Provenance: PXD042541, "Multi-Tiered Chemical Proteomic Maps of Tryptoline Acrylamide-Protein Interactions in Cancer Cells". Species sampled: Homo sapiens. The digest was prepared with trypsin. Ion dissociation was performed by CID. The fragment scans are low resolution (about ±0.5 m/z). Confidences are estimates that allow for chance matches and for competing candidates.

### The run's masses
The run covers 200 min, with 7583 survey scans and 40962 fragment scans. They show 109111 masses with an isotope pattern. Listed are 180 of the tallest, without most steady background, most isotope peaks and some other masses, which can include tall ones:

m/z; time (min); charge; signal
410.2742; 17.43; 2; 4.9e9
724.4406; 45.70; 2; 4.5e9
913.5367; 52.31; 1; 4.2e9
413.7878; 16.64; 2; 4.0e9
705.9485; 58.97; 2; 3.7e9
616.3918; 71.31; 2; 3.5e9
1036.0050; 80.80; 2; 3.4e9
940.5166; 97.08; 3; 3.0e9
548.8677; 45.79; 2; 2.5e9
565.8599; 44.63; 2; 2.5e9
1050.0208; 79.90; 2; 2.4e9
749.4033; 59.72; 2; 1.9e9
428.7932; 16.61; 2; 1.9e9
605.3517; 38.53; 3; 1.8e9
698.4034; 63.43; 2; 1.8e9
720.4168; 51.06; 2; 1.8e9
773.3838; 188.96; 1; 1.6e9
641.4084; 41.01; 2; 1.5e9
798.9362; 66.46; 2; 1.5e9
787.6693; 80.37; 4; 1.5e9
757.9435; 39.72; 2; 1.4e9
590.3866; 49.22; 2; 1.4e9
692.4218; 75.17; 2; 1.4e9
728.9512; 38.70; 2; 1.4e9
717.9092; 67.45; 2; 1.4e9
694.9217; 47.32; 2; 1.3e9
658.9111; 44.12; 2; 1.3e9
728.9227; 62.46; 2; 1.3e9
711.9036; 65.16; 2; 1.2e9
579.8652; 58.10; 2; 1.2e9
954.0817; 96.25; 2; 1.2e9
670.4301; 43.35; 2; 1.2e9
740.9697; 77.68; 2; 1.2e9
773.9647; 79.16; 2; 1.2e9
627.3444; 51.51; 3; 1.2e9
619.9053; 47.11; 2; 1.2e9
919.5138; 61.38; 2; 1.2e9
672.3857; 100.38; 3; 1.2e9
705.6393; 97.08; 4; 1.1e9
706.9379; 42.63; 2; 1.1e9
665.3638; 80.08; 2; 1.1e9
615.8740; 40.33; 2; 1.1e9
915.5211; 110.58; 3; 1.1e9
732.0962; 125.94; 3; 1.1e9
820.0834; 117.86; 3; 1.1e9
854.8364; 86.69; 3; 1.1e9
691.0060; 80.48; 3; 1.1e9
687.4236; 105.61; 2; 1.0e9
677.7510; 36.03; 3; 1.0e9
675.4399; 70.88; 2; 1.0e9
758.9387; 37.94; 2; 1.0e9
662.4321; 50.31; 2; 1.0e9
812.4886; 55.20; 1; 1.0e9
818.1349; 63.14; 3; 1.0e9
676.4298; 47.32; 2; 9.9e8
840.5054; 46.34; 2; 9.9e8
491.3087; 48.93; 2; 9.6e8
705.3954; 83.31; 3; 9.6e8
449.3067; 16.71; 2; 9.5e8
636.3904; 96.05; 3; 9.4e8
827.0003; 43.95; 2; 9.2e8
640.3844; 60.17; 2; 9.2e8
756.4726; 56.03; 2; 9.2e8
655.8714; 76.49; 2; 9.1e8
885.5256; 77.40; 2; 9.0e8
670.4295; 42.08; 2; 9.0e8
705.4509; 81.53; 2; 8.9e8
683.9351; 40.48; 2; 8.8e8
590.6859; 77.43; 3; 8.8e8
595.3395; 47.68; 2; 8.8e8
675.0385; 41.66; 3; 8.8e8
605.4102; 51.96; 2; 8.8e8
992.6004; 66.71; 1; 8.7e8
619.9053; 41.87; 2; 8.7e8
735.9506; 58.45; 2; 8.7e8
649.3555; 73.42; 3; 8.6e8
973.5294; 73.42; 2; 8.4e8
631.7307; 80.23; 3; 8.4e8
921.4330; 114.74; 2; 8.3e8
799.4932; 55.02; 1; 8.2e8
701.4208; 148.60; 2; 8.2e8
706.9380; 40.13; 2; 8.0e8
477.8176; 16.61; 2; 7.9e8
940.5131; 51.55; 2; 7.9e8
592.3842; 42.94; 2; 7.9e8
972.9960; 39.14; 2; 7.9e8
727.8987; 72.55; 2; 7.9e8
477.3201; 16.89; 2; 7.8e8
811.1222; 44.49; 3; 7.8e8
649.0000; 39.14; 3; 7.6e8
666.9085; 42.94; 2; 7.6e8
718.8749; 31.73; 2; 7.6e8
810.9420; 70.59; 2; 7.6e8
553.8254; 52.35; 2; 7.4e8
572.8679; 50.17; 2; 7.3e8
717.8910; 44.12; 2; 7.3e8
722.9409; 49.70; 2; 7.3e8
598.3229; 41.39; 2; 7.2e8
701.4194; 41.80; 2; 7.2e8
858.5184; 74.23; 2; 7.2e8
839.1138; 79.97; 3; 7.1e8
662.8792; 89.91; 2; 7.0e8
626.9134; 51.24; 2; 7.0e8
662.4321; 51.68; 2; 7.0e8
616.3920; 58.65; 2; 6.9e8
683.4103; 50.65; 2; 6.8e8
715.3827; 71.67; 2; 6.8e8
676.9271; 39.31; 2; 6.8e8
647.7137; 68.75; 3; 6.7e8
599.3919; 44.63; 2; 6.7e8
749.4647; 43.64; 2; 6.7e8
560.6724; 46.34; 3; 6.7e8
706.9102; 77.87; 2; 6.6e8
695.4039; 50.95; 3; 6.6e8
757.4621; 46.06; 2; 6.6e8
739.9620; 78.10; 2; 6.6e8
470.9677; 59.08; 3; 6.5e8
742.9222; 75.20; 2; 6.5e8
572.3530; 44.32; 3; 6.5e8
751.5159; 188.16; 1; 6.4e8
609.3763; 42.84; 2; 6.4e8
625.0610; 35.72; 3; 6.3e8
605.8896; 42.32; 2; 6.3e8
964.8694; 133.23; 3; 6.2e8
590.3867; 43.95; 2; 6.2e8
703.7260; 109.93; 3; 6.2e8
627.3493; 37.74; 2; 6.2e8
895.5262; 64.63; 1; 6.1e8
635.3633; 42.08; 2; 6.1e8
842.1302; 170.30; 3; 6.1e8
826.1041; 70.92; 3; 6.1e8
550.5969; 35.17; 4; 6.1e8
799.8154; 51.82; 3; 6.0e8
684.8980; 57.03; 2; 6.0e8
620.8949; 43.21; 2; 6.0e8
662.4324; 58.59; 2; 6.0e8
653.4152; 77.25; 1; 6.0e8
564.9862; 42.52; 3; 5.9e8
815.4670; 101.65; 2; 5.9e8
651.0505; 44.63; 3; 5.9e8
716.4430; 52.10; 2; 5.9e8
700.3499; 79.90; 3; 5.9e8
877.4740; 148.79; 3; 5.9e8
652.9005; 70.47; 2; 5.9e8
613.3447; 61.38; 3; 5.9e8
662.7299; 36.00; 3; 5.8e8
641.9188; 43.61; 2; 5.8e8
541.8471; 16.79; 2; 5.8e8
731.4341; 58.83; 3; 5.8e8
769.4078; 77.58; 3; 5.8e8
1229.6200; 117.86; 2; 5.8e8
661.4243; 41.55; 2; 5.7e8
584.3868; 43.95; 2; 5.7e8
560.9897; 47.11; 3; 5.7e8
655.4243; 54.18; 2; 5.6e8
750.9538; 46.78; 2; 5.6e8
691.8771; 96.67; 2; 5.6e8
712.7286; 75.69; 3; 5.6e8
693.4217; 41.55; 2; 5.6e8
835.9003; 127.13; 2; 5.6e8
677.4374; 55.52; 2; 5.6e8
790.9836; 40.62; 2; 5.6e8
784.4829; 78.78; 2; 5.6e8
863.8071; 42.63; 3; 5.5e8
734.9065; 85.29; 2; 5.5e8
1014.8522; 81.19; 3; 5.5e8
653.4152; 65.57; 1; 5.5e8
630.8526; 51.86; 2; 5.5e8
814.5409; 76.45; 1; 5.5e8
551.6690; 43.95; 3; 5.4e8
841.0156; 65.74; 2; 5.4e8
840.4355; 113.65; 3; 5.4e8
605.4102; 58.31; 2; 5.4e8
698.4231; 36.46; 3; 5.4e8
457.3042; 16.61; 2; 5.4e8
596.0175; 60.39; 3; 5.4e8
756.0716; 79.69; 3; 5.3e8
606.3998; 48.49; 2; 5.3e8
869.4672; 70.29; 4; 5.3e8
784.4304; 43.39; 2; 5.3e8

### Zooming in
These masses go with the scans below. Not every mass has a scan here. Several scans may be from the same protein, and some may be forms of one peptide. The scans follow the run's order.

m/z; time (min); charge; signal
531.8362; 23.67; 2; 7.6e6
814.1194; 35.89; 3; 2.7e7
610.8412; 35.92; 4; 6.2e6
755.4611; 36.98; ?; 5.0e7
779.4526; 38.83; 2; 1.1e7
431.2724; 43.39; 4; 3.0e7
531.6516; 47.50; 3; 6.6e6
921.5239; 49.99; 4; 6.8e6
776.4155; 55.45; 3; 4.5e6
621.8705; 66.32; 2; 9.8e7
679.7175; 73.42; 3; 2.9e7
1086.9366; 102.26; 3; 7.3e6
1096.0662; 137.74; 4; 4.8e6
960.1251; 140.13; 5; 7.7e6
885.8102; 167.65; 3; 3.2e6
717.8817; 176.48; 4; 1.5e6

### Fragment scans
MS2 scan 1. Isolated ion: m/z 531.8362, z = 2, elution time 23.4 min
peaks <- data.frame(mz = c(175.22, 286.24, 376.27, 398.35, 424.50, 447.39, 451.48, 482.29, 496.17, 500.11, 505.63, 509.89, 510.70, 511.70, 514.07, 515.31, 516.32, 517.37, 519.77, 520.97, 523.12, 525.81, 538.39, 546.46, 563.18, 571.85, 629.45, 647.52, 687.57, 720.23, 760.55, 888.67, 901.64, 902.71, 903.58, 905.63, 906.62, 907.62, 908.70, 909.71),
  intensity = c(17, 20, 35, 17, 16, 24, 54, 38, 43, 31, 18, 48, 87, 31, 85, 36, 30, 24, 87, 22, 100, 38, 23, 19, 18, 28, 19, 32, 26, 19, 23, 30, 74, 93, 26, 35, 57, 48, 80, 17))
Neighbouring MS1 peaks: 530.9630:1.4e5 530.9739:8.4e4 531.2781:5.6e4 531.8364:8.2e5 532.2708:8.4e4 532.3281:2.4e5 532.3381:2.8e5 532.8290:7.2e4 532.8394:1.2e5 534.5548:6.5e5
Identified fragments:
- y(1), 175.22
- y(6), 687.57
- b(1), 376.27
- b(2), 447.39
- b(3), 546.46
- b(4), 647.52
- b(5), 760.55
- b(6), 888.67
- y(2)-NH3, 286.24
- y(3)-H2O, 398.35
- b(4)-H2O, 629.45
- precursor-H2O 2+, 523.12
Sequence: [+304.2071]-AAVTLQR (98%)
Source protein: IQ calmodulin-binding motif-containing protein 1 (IQCB1, Q15051)

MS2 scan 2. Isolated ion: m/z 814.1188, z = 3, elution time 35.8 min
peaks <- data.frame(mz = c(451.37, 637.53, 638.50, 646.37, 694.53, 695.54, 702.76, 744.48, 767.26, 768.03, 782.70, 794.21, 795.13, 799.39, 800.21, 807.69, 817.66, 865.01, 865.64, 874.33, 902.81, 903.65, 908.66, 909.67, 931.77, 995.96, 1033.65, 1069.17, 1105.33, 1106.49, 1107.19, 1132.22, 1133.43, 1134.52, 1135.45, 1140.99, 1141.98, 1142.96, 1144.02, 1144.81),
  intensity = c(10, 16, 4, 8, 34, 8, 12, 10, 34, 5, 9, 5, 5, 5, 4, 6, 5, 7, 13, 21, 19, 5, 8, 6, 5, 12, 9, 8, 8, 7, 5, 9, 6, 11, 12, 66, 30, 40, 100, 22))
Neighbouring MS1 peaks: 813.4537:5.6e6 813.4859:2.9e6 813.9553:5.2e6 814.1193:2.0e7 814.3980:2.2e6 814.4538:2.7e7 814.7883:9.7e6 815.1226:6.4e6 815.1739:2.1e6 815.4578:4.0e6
Identified fragments:
- y(1), 451.37
- y(3), 637.53
- y(4), 694.53
- y(5), 807.69
- y(6), 908.66
- b(6), 931.77
- b(11) 2+, 702.76
- b(12) 2+, 767.26
- b(14) 2+, 874.33
- b(15) 2+, 902.81
- b(17) 2+, 995.96
- y(3) iso1, 638.50
- y(4) iso1, 695.54
- y(6) iso1, 909.67
Sequence: [+304.2071]-ASQSRPNSSALETLGGEK[+304.2071] (90%)
Source protein: Serine/threonine-protein kinase 10 (STK10, O94804)

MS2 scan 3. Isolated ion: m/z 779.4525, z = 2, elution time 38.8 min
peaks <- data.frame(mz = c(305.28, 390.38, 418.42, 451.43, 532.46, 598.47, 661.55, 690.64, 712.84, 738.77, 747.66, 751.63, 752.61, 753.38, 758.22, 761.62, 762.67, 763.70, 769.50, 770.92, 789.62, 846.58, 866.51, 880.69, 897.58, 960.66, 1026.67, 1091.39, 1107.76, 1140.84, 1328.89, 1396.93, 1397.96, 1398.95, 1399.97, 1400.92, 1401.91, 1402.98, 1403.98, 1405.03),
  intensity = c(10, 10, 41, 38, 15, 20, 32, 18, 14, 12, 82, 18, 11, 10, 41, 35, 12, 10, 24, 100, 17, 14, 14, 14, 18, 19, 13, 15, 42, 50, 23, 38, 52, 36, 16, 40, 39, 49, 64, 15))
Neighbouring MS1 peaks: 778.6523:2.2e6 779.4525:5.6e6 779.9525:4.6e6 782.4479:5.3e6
Identified fragments:
- y(1), 451.43
- y(2), 598.47
- y(4), 769.50
- y(5), 897.58
- y(6), 1026.67
- y(7), 1140.84
- b(1), 418.42
- b(2), 532.46
- b(3), 661.55
- b(4), 789.62
- b(5), 846.58
- b(6), 960.66
- b(7), 1107.76
- y(5)-NH3, 880.69
- a(1), 390.38
- precursor-H2O 2+, 770.92
Sequence: [+304.2071]-LNEQGNFK[+304.2071] (99%)
Source protein: E3 ubiquitin-protein ligase RBBP6 (RBBP6, Q7Z6E9)

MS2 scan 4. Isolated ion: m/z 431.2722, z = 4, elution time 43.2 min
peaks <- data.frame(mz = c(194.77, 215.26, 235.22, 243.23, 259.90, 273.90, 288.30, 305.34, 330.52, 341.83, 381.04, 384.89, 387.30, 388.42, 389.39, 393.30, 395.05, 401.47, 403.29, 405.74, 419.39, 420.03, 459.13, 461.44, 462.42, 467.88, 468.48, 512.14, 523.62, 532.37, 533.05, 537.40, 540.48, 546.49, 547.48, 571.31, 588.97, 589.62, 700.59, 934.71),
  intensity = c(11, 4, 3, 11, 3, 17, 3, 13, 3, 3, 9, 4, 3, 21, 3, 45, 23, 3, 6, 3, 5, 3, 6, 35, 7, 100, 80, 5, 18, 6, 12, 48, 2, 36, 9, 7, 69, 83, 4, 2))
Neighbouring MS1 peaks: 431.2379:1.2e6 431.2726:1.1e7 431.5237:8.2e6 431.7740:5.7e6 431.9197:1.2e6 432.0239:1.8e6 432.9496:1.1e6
Identified fragments:
- y(2), 288.30
- y(3), 401.47
- y(5), 571.31
- y(6), 700.59
- y(7) 2+, 419.39
- y(8), 934.71
- y(8) 2+, 467.88
- y(9) 2+, 532.37
- y(10) 2+, 588.97
- y(10) 3+, 393.30
- y(11) 3+, 537.40
- b(2), 546.49
- b(2) 2+, 273.90
- b(3) 2+, 330.52
- b(4) 2+, 395.05
- b(6) 2+, 512.14
- y(9)-H2O 2+ or y(9)-NH3 2+, 523.62
- b(2) iso1, 547.48
Sequence: LK[+304.2071]LEPHEGLLLR (99%)
Source protein: Amino acid transporter heavy chain SLC3A2 (SLC3A2, P08195)

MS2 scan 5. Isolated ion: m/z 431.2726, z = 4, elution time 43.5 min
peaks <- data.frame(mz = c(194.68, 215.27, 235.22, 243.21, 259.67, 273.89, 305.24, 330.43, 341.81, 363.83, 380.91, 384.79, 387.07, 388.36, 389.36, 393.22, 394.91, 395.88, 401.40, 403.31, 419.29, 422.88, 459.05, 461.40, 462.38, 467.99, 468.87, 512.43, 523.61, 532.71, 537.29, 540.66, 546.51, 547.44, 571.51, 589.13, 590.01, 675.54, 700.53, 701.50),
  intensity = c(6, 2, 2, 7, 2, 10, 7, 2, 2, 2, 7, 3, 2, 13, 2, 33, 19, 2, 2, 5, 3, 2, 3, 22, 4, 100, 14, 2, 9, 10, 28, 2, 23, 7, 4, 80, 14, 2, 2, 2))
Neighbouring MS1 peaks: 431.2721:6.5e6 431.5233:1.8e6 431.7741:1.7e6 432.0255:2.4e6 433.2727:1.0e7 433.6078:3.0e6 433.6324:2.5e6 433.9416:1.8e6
Same precursor as scan 4 and at about the same time. Shared peaks include that scan's y(5), y(6), y(7) 2+, y(8) 2+, y(9) 2+, y(10) 2+, y(10) 3+ and y(11) 3+.
Identified fragments:
- y(5), 571.51
- y(6), 700.53
- y(7) 2+, 419.29
- y(8) 2+, 467.99
- y(9) 2+, 532.71
- y(10) 2+, 589.13
- y(10) 3+, 393.22
- y(11) 3+, 537.29
- b(2), 546.51
- b(2) 2+, 273.89
- b(3) 2+, 330.43
- b(4) 2+, 394.91
- y(9)-H2O 2+ or y(9)-NH3 2+, 523.61
- b(2) iso1, 547.44
Sequence: LK[+304.2071]LEPHEGLLLR (99%)
Source protein: Amino acid transporter heavy chain SLC3A2 (SLC3A2, P08195)

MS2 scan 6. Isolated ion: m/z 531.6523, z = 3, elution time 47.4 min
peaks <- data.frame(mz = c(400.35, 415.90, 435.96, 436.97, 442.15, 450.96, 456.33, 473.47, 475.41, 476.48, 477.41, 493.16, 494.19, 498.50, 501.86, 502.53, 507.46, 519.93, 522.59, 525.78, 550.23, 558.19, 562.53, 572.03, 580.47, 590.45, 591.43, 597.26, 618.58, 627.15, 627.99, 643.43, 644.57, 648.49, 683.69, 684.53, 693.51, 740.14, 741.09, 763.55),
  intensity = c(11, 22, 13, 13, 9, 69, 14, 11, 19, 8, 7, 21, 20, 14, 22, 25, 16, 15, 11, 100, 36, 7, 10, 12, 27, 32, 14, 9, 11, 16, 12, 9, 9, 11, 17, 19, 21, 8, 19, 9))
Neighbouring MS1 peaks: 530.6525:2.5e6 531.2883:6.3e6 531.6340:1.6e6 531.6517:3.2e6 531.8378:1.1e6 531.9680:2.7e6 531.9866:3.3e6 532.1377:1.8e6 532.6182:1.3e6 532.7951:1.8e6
Identified fragments: nothing assigned
Sequence: no reliable match

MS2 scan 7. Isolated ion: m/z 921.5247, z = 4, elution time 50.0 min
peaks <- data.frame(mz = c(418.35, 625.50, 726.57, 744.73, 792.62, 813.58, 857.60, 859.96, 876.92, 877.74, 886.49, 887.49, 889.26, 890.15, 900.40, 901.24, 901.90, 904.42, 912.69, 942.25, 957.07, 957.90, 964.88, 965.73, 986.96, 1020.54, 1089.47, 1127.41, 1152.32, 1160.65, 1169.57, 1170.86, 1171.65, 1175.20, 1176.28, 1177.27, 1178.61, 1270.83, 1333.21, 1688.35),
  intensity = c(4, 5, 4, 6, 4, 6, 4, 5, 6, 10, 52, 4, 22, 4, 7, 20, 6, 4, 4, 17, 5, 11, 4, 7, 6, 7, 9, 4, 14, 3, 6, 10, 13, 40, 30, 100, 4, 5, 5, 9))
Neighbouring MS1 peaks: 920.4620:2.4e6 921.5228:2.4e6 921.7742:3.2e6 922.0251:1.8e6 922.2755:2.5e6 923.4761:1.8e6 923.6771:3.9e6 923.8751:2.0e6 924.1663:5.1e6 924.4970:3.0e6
Identified fragments:
- y(3), 625.50
- y(4), 726.57
- y(5), 813.58
- y(8) 2+, 744.73
- y(11) 2+, 901.24
- y(12) 2+, 965.73
- y(15) 3+, 859.96
- y(16) 2+, 1333.21
- y(18) 3+, 964.88
- b(1), 418.35
- b(5), 792.62
- b(11) 2+, 877.74
- b(12) 2+, 942.25
- b(18) 3+, 957.90
- y(16) 3+ or b(6)-NH3, 889.26
Sequence: [+304.2071]-IGSTENISNTK[+304.2071]EPSEK[+304.2071]LESTSSK[+304.2071] (99%)
Source protein: E3 ubiquitin-protein ligase RBBP6 (RBBP6, Q7Z6E9)

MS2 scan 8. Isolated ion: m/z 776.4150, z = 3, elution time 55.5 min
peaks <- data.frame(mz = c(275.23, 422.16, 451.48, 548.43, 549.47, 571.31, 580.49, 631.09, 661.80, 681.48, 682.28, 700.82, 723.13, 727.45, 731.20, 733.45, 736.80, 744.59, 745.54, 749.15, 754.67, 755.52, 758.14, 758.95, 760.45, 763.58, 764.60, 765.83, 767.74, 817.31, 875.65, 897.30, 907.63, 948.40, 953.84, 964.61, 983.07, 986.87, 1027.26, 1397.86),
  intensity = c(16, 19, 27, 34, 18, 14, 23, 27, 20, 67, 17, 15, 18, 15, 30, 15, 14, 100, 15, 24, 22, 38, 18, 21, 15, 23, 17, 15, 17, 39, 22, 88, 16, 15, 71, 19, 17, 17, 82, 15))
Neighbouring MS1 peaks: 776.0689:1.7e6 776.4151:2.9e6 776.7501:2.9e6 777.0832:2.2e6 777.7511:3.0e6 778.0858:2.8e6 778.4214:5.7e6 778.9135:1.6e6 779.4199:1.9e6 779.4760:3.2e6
Identified fragments:
- y(1), 451.48
- y(7) 2+, 580.49
- y(8) 2+, 631.09
- y(9) 2+, 681.48
- y(10) 2+, 731.20
- y(12) 2+, 817.31
- y(13) 2+, 897.30
- y(14) 2+, 953.84
- y(15) 2+, 1027.26
- b(2), 275.23
- b(3), 422.16
- b(12) 2+, 727.45
- y(4)-NH3, 760.45
- b(6)-NH3, 749.15
- b(8)-H2O, 948.40
Sequence: NC[+57.0215]FLC[+57.0215]ATVTTERPVQVK[+304.2071] (99%)
Source protein: Exocyst complex component 1 (EXOC1, Q9NV70)

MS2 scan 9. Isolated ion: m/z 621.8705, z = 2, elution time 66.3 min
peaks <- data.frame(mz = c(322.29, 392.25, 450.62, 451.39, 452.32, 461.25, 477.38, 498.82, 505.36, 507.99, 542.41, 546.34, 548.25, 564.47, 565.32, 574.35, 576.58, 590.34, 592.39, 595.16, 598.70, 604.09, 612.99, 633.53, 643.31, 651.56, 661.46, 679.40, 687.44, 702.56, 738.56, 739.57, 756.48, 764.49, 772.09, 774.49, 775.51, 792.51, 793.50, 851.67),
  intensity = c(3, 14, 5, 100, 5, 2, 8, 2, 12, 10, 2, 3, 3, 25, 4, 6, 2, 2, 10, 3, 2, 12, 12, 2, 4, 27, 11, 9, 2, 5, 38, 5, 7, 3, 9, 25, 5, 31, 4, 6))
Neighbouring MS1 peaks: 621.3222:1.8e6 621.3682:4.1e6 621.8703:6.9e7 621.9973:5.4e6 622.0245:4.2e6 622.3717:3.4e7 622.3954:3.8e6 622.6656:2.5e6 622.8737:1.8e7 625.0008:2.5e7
Identified fragments:
- y(1), 451.39
- y(2), 564.47
- y(3), 651.56
- y(4), 738.56
- y(5), 851.67
- y(6) 2+, 507.99
- b(3), 392.25
- b(4), 505.36
- b(5), 592.39
- b(6), 679.40
- b(7), 792.51
- y(3)-H2O, 633.53
- b(5)-H2O, 574.35
- b(6)-H2O, 661.46
- b(7)-H2O, 774.49
- a(4), 477.38
- a(7), 764.49
- precursor-H2O 2+, 612.99
- y(1) iso1, 452.32
- y(2) iso1, 565.32
- y(4) iso1, 739.57
- b(7)-H2O iso1, 775.51
- b(7) iso1, 793.50
Sequence: LDYLSSLK[+304.2071] (99%)
Source protein: Amino acid transporter heavy chain SLC3A2 (SLC3A2, P08195)

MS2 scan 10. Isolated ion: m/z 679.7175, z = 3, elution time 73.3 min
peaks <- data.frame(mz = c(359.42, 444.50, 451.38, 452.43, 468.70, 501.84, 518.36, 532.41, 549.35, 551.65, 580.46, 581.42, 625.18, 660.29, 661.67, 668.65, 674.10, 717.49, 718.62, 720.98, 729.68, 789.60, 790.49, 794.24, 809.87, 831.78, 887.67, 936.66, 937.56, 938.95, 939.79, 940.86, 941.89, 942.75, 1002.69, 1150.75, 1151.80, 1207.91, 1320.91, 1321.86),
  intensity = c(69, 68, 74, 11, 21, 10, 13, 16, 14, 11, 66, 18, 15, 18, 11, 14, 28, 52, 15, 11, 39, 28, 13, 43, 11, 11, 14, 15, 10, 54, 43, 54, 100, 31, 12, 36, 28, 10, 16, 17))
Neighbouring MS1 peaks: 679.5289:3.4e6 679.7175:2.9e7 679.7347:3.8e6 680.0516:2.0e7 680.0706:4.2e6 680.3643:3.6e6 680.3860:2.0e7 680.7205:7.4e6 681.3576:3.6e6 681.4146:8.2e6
Identified fragments:
- y(1), 451.38
- y(2), 580.46
- y(3), 717.49
- y(3) 2+, 359.42
- y(5), 887.67
- y(5) 2+, 444.50
- y(6), 1002.69
- y(6) 2+, 501.84
- y(7) 2+, 551.65
- y(8) 2+, 625.18
- y(12) 2+, 831.78
- b(3), 532.41
- b(4), 660.29
- b(5), 789.60
- b(6), 936.66
- b(6) 2+, 468.70
- b(7) 2+, 518.36
- b(8), 1150.75
- b(9), 1207.91
- b(10), 1320.91
- b(11) 2+, 729.68
- b(12) 2+, 794.24
- precursor-H2O 3+, 674.10
- y(1) iso1, 452.43
- y(2) iso1, 581.42
- y(3) iso1, 718.62
- b(5) iso1, 790.49
- b(6) iso1, 937.56
- b(8) iso1, 1151.80
Sequence: [+304.2071]-AGVQEFVDGLHEK[+304.2071] (99%)
Source protein: Protein TASOR (TASOR, Q9UK61)

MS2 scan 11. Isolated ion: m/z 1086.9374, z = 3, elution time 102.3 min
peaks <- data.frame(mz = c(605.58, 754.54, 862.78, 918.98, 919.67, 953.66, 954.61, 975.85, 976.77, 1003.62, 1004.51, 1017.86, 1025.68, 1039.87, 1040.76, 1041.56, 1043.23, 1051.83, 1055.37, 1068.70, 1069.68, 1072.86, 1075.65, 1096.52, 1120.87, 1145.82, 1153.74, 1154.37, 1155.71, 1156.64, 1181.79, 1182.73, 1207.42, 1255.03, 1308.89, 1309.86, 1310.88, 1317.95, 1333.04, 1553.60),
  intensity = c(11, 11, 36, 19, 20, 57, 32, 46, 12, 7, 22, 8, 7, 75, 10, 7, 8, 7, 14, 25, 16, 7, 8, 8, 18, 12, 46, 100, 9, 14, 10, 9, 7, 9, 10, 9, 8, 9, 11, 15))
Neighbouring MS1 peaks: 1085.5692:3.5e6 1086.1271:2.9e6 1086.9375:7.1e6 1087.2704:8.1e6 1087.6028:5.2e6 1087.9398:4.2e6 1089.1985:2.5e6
Identified fragments:
- y(6), 953.66
- y(7), 1068.70
- y(8), 1181.79
- y(16) 2+, 1025.68
- b(5) 2+, 605.58
- b(6), 1308.89
- b(8) 2+, 754.54
- b(10) 2+, 862.78
- b(11) 2+, 918.98
- b(12) 2+, 975.85
- b(13) 2+, 1039.87
- b(14) 2+, 1096.52
- b(15) 2+, 1153.74
- b(18) 2+, 1333.04
- y(7)-NH3, 1051.83
- y(6) iso1, 954.61
- y(7) iso1, 1069.68
Sequence: [+304.2071]-NQK[+304.2071]DDVAQTDLLQIDPNFGSK[+304.2071] (99%)
Source protein: Amino acid transporter heavy chain SLC3A2 (SLC3A2, P08195)

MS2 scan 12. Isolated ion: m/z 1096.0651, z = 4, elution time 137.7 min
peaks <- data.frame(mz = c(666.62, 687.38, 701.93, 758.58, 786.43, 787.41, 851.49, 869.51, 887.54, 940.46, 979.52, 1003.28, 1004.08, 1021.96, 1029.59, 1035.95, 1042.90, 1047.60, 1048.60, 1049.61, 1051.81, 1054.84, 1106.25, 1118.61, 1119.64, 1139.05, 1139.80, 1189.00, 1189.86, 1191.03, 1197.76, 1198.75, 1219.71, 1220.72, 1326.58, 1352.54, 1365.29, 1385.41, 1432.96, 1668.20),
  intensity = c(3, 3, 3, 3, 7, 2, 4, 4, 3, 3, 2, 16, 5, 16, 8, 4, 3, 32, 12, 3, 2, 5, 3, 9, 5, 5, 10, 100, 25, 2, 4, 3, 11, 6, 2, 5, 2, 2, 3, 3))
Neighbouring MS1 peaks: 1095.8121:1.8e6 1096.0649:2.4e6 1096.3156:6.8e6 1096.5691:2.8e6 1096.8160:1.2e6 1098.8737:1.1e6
Identified fragments:
- y(8), 851.49
- y(10), 1047.60
- y(11), 1118.61
- y(12), 1219.71
- y(19) 2+, 1003.28
- b(20) 2+, 1189.00
- b(23) 2+, 1352.54
- y(10)-H2O, 1029.59
- y(10) iso1, 1048.60
- y(11) iso1, 1119.64
- y(12) iso1, 1220.72
Sequence: [+304.2071]-EQLSQLSLAGALDVPHAELVPTEC[+57.0215]QAVTAPVSSC[+57.0215]DLGGR as its M+1 isotope (90%)
Source protein: PAS domain-containing serine/threonine-protein kinase (PASK, Q96RG2)

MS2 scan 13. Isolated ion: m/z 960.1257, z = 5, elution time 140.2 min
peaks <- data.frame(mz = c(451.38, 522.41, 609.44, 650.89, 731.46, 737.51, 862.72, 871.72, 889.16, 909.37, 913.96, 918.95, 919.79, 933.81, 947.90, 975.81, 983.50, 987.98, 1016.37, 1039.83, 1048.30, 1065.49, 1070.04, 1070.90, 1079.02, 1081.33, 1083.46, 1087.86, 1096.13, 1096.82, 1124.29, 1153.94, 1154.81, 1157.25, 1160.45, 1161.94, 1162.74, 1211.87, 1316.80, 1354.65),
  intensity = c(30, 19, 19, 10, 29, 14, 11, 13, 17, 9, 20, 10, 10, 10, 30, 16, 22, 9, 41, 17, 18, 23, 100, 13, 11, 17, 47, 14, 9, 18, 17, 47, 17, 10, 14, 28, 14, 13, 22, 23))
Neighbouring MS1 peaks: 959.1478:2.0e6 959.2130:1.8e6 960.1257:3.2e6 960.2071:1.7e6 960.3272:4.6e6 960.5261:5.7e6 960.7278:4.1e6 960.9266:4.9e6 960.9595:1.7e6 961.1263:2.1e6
Relative to scan 11, the neutral mass is about 1537.80 Da heavier. The peaks in common include that scan's b(10) 2+, b(11) 2+, b(12) 2+, b(13) 2+, b(14) 2+ and b(15) 2+.
Identified fragments:
- y(1), 451.38
- y(2), 522.41
- y(3), 609.44
- y(4), 737.51
- b(10) 2+, 862.72
- b(11) 2+, 918.95
- b(12) 2+, 975.81
- b(13) 2+, 1039.83
- b(14) 2+, 1096.13
- b(15) 2+, 1153.94
- b(22) 3+, 1124.29
Sequence: [+304.2071]-NQK[+304.2071]DDVAQTDLLQIDPNFGSK[+304.2071]EDFDSLLQSAK[+304.2071] (90%)
Source protein: Amino acid transporter heavy chain SLC3A2 (SLC3A2, P08195)

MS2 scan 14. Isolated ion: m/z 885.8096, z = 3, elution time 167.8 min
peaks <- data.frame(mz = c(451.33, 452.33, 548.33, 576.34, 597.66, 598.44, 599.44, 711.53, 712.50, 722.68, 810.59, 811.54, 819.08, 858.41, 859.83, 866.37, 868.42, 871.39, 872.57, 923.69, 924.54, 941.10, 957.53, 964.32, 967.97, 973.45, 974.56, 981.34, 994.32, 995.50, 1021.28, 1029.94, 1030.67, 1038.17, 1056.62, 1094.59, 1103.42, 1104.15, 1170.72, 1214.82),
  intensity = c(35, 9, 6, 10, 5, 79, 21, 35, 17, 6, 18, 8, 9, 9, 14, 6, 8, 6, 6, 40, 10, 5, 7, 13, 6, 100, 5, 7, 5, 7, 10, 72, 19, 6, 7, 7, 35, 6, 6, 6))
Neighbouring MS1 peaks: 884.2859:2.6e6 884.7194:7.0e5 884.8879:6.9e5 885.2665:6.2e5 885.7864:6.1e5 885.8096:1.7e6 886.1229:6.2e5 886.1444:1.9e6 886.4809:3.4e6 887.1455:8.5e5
Identified fragments:
- y(1), 451.33
- y(2), 598.44
- y(3), 711.53
- y(4), 810.59
- y(15) 2+, 941.10
- b(5), 576.34
- b(18) 2+, 923.69
- b(19) 2+, 973.45
- b(20) 2+, 1029.94
- b(21) 2+, 1103.42
- b(8)-H2O, 871.39
- a(5), 548.33
- y(1) iso1, 452.33
- y(2) iso1, 599.44
- y(3) iso1, 712.50
- y(4) iso1, 811.54
Sequence: YADLLQANPLDTGAMGDVVIFK[+304.2071] (90%)
Source protein: Protein TASOR (TASOR, Q9UK61)

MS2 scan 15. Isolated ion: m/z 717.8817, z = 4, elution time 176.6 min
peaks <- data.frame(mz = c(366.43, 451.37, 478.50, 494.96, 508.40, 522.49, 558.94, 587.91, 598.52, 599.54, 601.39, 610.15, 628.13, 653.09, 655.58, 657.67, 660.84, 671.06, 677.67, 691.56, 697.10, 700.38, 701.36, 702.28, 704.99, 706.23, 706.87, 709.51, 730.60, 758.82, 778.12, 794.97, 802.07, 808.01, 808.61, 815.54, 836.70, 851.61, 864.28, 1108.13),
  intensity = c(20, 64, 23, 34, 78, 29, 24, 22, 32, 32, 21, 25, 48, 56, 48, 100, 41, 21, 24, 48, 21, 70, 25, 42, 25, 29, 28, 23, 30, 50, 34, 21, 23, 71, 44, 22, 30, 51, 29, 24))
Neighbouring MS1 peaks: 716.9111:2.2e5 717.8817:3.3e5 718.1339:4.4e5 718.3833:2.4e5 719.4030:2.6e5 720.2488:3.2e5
Identified fragments:
- y(1), 451.37
- y(2), 508.40
- y(3), 655.58
- y(7) 2+, 478.50
- y(9) 2+, 599.54
- y(10) 2+, 628.13
- y(11) 2+, 677.67
- b(10) 2+, 758.82
- b(11) 2+, 808.01
- b(12) 2+, 836.70
- y(4)-NH3, 709.51
Sequence: [+304.2071]-DLDPNEVWEIVGELGDGAFGK[+304.2071] (90%)
Source protein: Serine/threonine-protein kinase 10 (STK10, O94804)

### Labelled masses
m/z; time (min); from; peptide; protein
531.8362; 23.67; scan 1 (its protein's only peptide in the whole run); [+304.2071]-AAVTLQR; IQCB1 (rests on one peptide)
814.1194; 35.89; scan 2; [+304.2071]-ASQSRPNSSALETLGGEK[+304.2071]; STK10
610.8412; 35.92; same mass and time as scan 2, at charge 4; [+304.2071]-ASQSRPNSSALETLGGEK[+304.2071]; STK10
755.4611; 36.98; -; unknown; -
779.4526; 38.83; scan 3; [+304.2071]-LNEQGNFK[+304.2071]; RBBP6
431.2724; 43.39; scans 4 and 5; LK[+304.2071]LEPHEGLLLR; SLC3A2
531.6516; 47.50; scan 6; unknown; -
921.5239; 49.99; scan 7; [+304.2071]-IGSTENISNTK[+304.2071]EPSEK[+304.2071]LESTSSK[+304.2071]; RBBP6
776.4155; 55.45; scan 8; NC[+57.0215]FLC[+57.0215]ATVTTERPVQVK[+304.2071]; EXOC1
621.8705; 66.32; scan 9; LDYLSSLK[+304.2071]; SLC3A2
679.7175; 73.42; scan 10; [+304.2071]-AGVQEFVDGLHEK[+304.2071]; TASOR
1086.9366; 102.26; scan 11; [+304.2071]-NQK[+304.2071]DDVAQTDLLQIDPNFGSK[+304.2071]; SLC3A2
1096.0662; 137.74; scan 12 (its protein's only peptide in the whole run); [+304.2071]-EQLSQLSLAGALDVPHAELVPTEC[+57.0215]QAVTAPVSSC[+57.0215]DLGGR as its M+1 isotope; PASK (rests on one peptide)
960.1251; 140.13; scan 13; [+304.2071]-NQK[+304.2071]DDVAQTDLLQIDPNFGSK[+304.2071]EDFDSLLQSAK[+304.2071]; SLC3A2
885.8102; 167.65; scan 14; YADLLQANPLDTGAMGDVVIFK[+304.2071]; TASOR
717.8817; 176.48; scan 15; [+304.2071]-DLDPNEVWEIVGELGDGAFGK[+304.2071]; STK10

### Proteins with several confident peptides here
- Scans 2 and 15: 2 peptides of Serine/threonine-protein kinase 10 (STK10, O94804). These scans cover residues 29-49 and 447-464 of its 968 residues.
- Scans 3 and 7: 2 peptides of E3 ubiquitin-protein ligase RBBP6 (RBBP6, Q7Z6E9). These scans cover residues 1219-1241 and 1434-1441 of its 1792 residues.
- Scans 4, 5, 9, 11 and 13: 4 peptides of Amino acid transporter heavy chain SLC3A2 (SLC3A2, P08195). These scans cover residues 248-255, 267-298 and 614-625 of its 630 residues.
- Scans 10 and 14: 2 peptides of Protein TASOR (TASOR, Q9UK61). These scans cover residues 221-242 and 1072-1084 of its 1670 residues.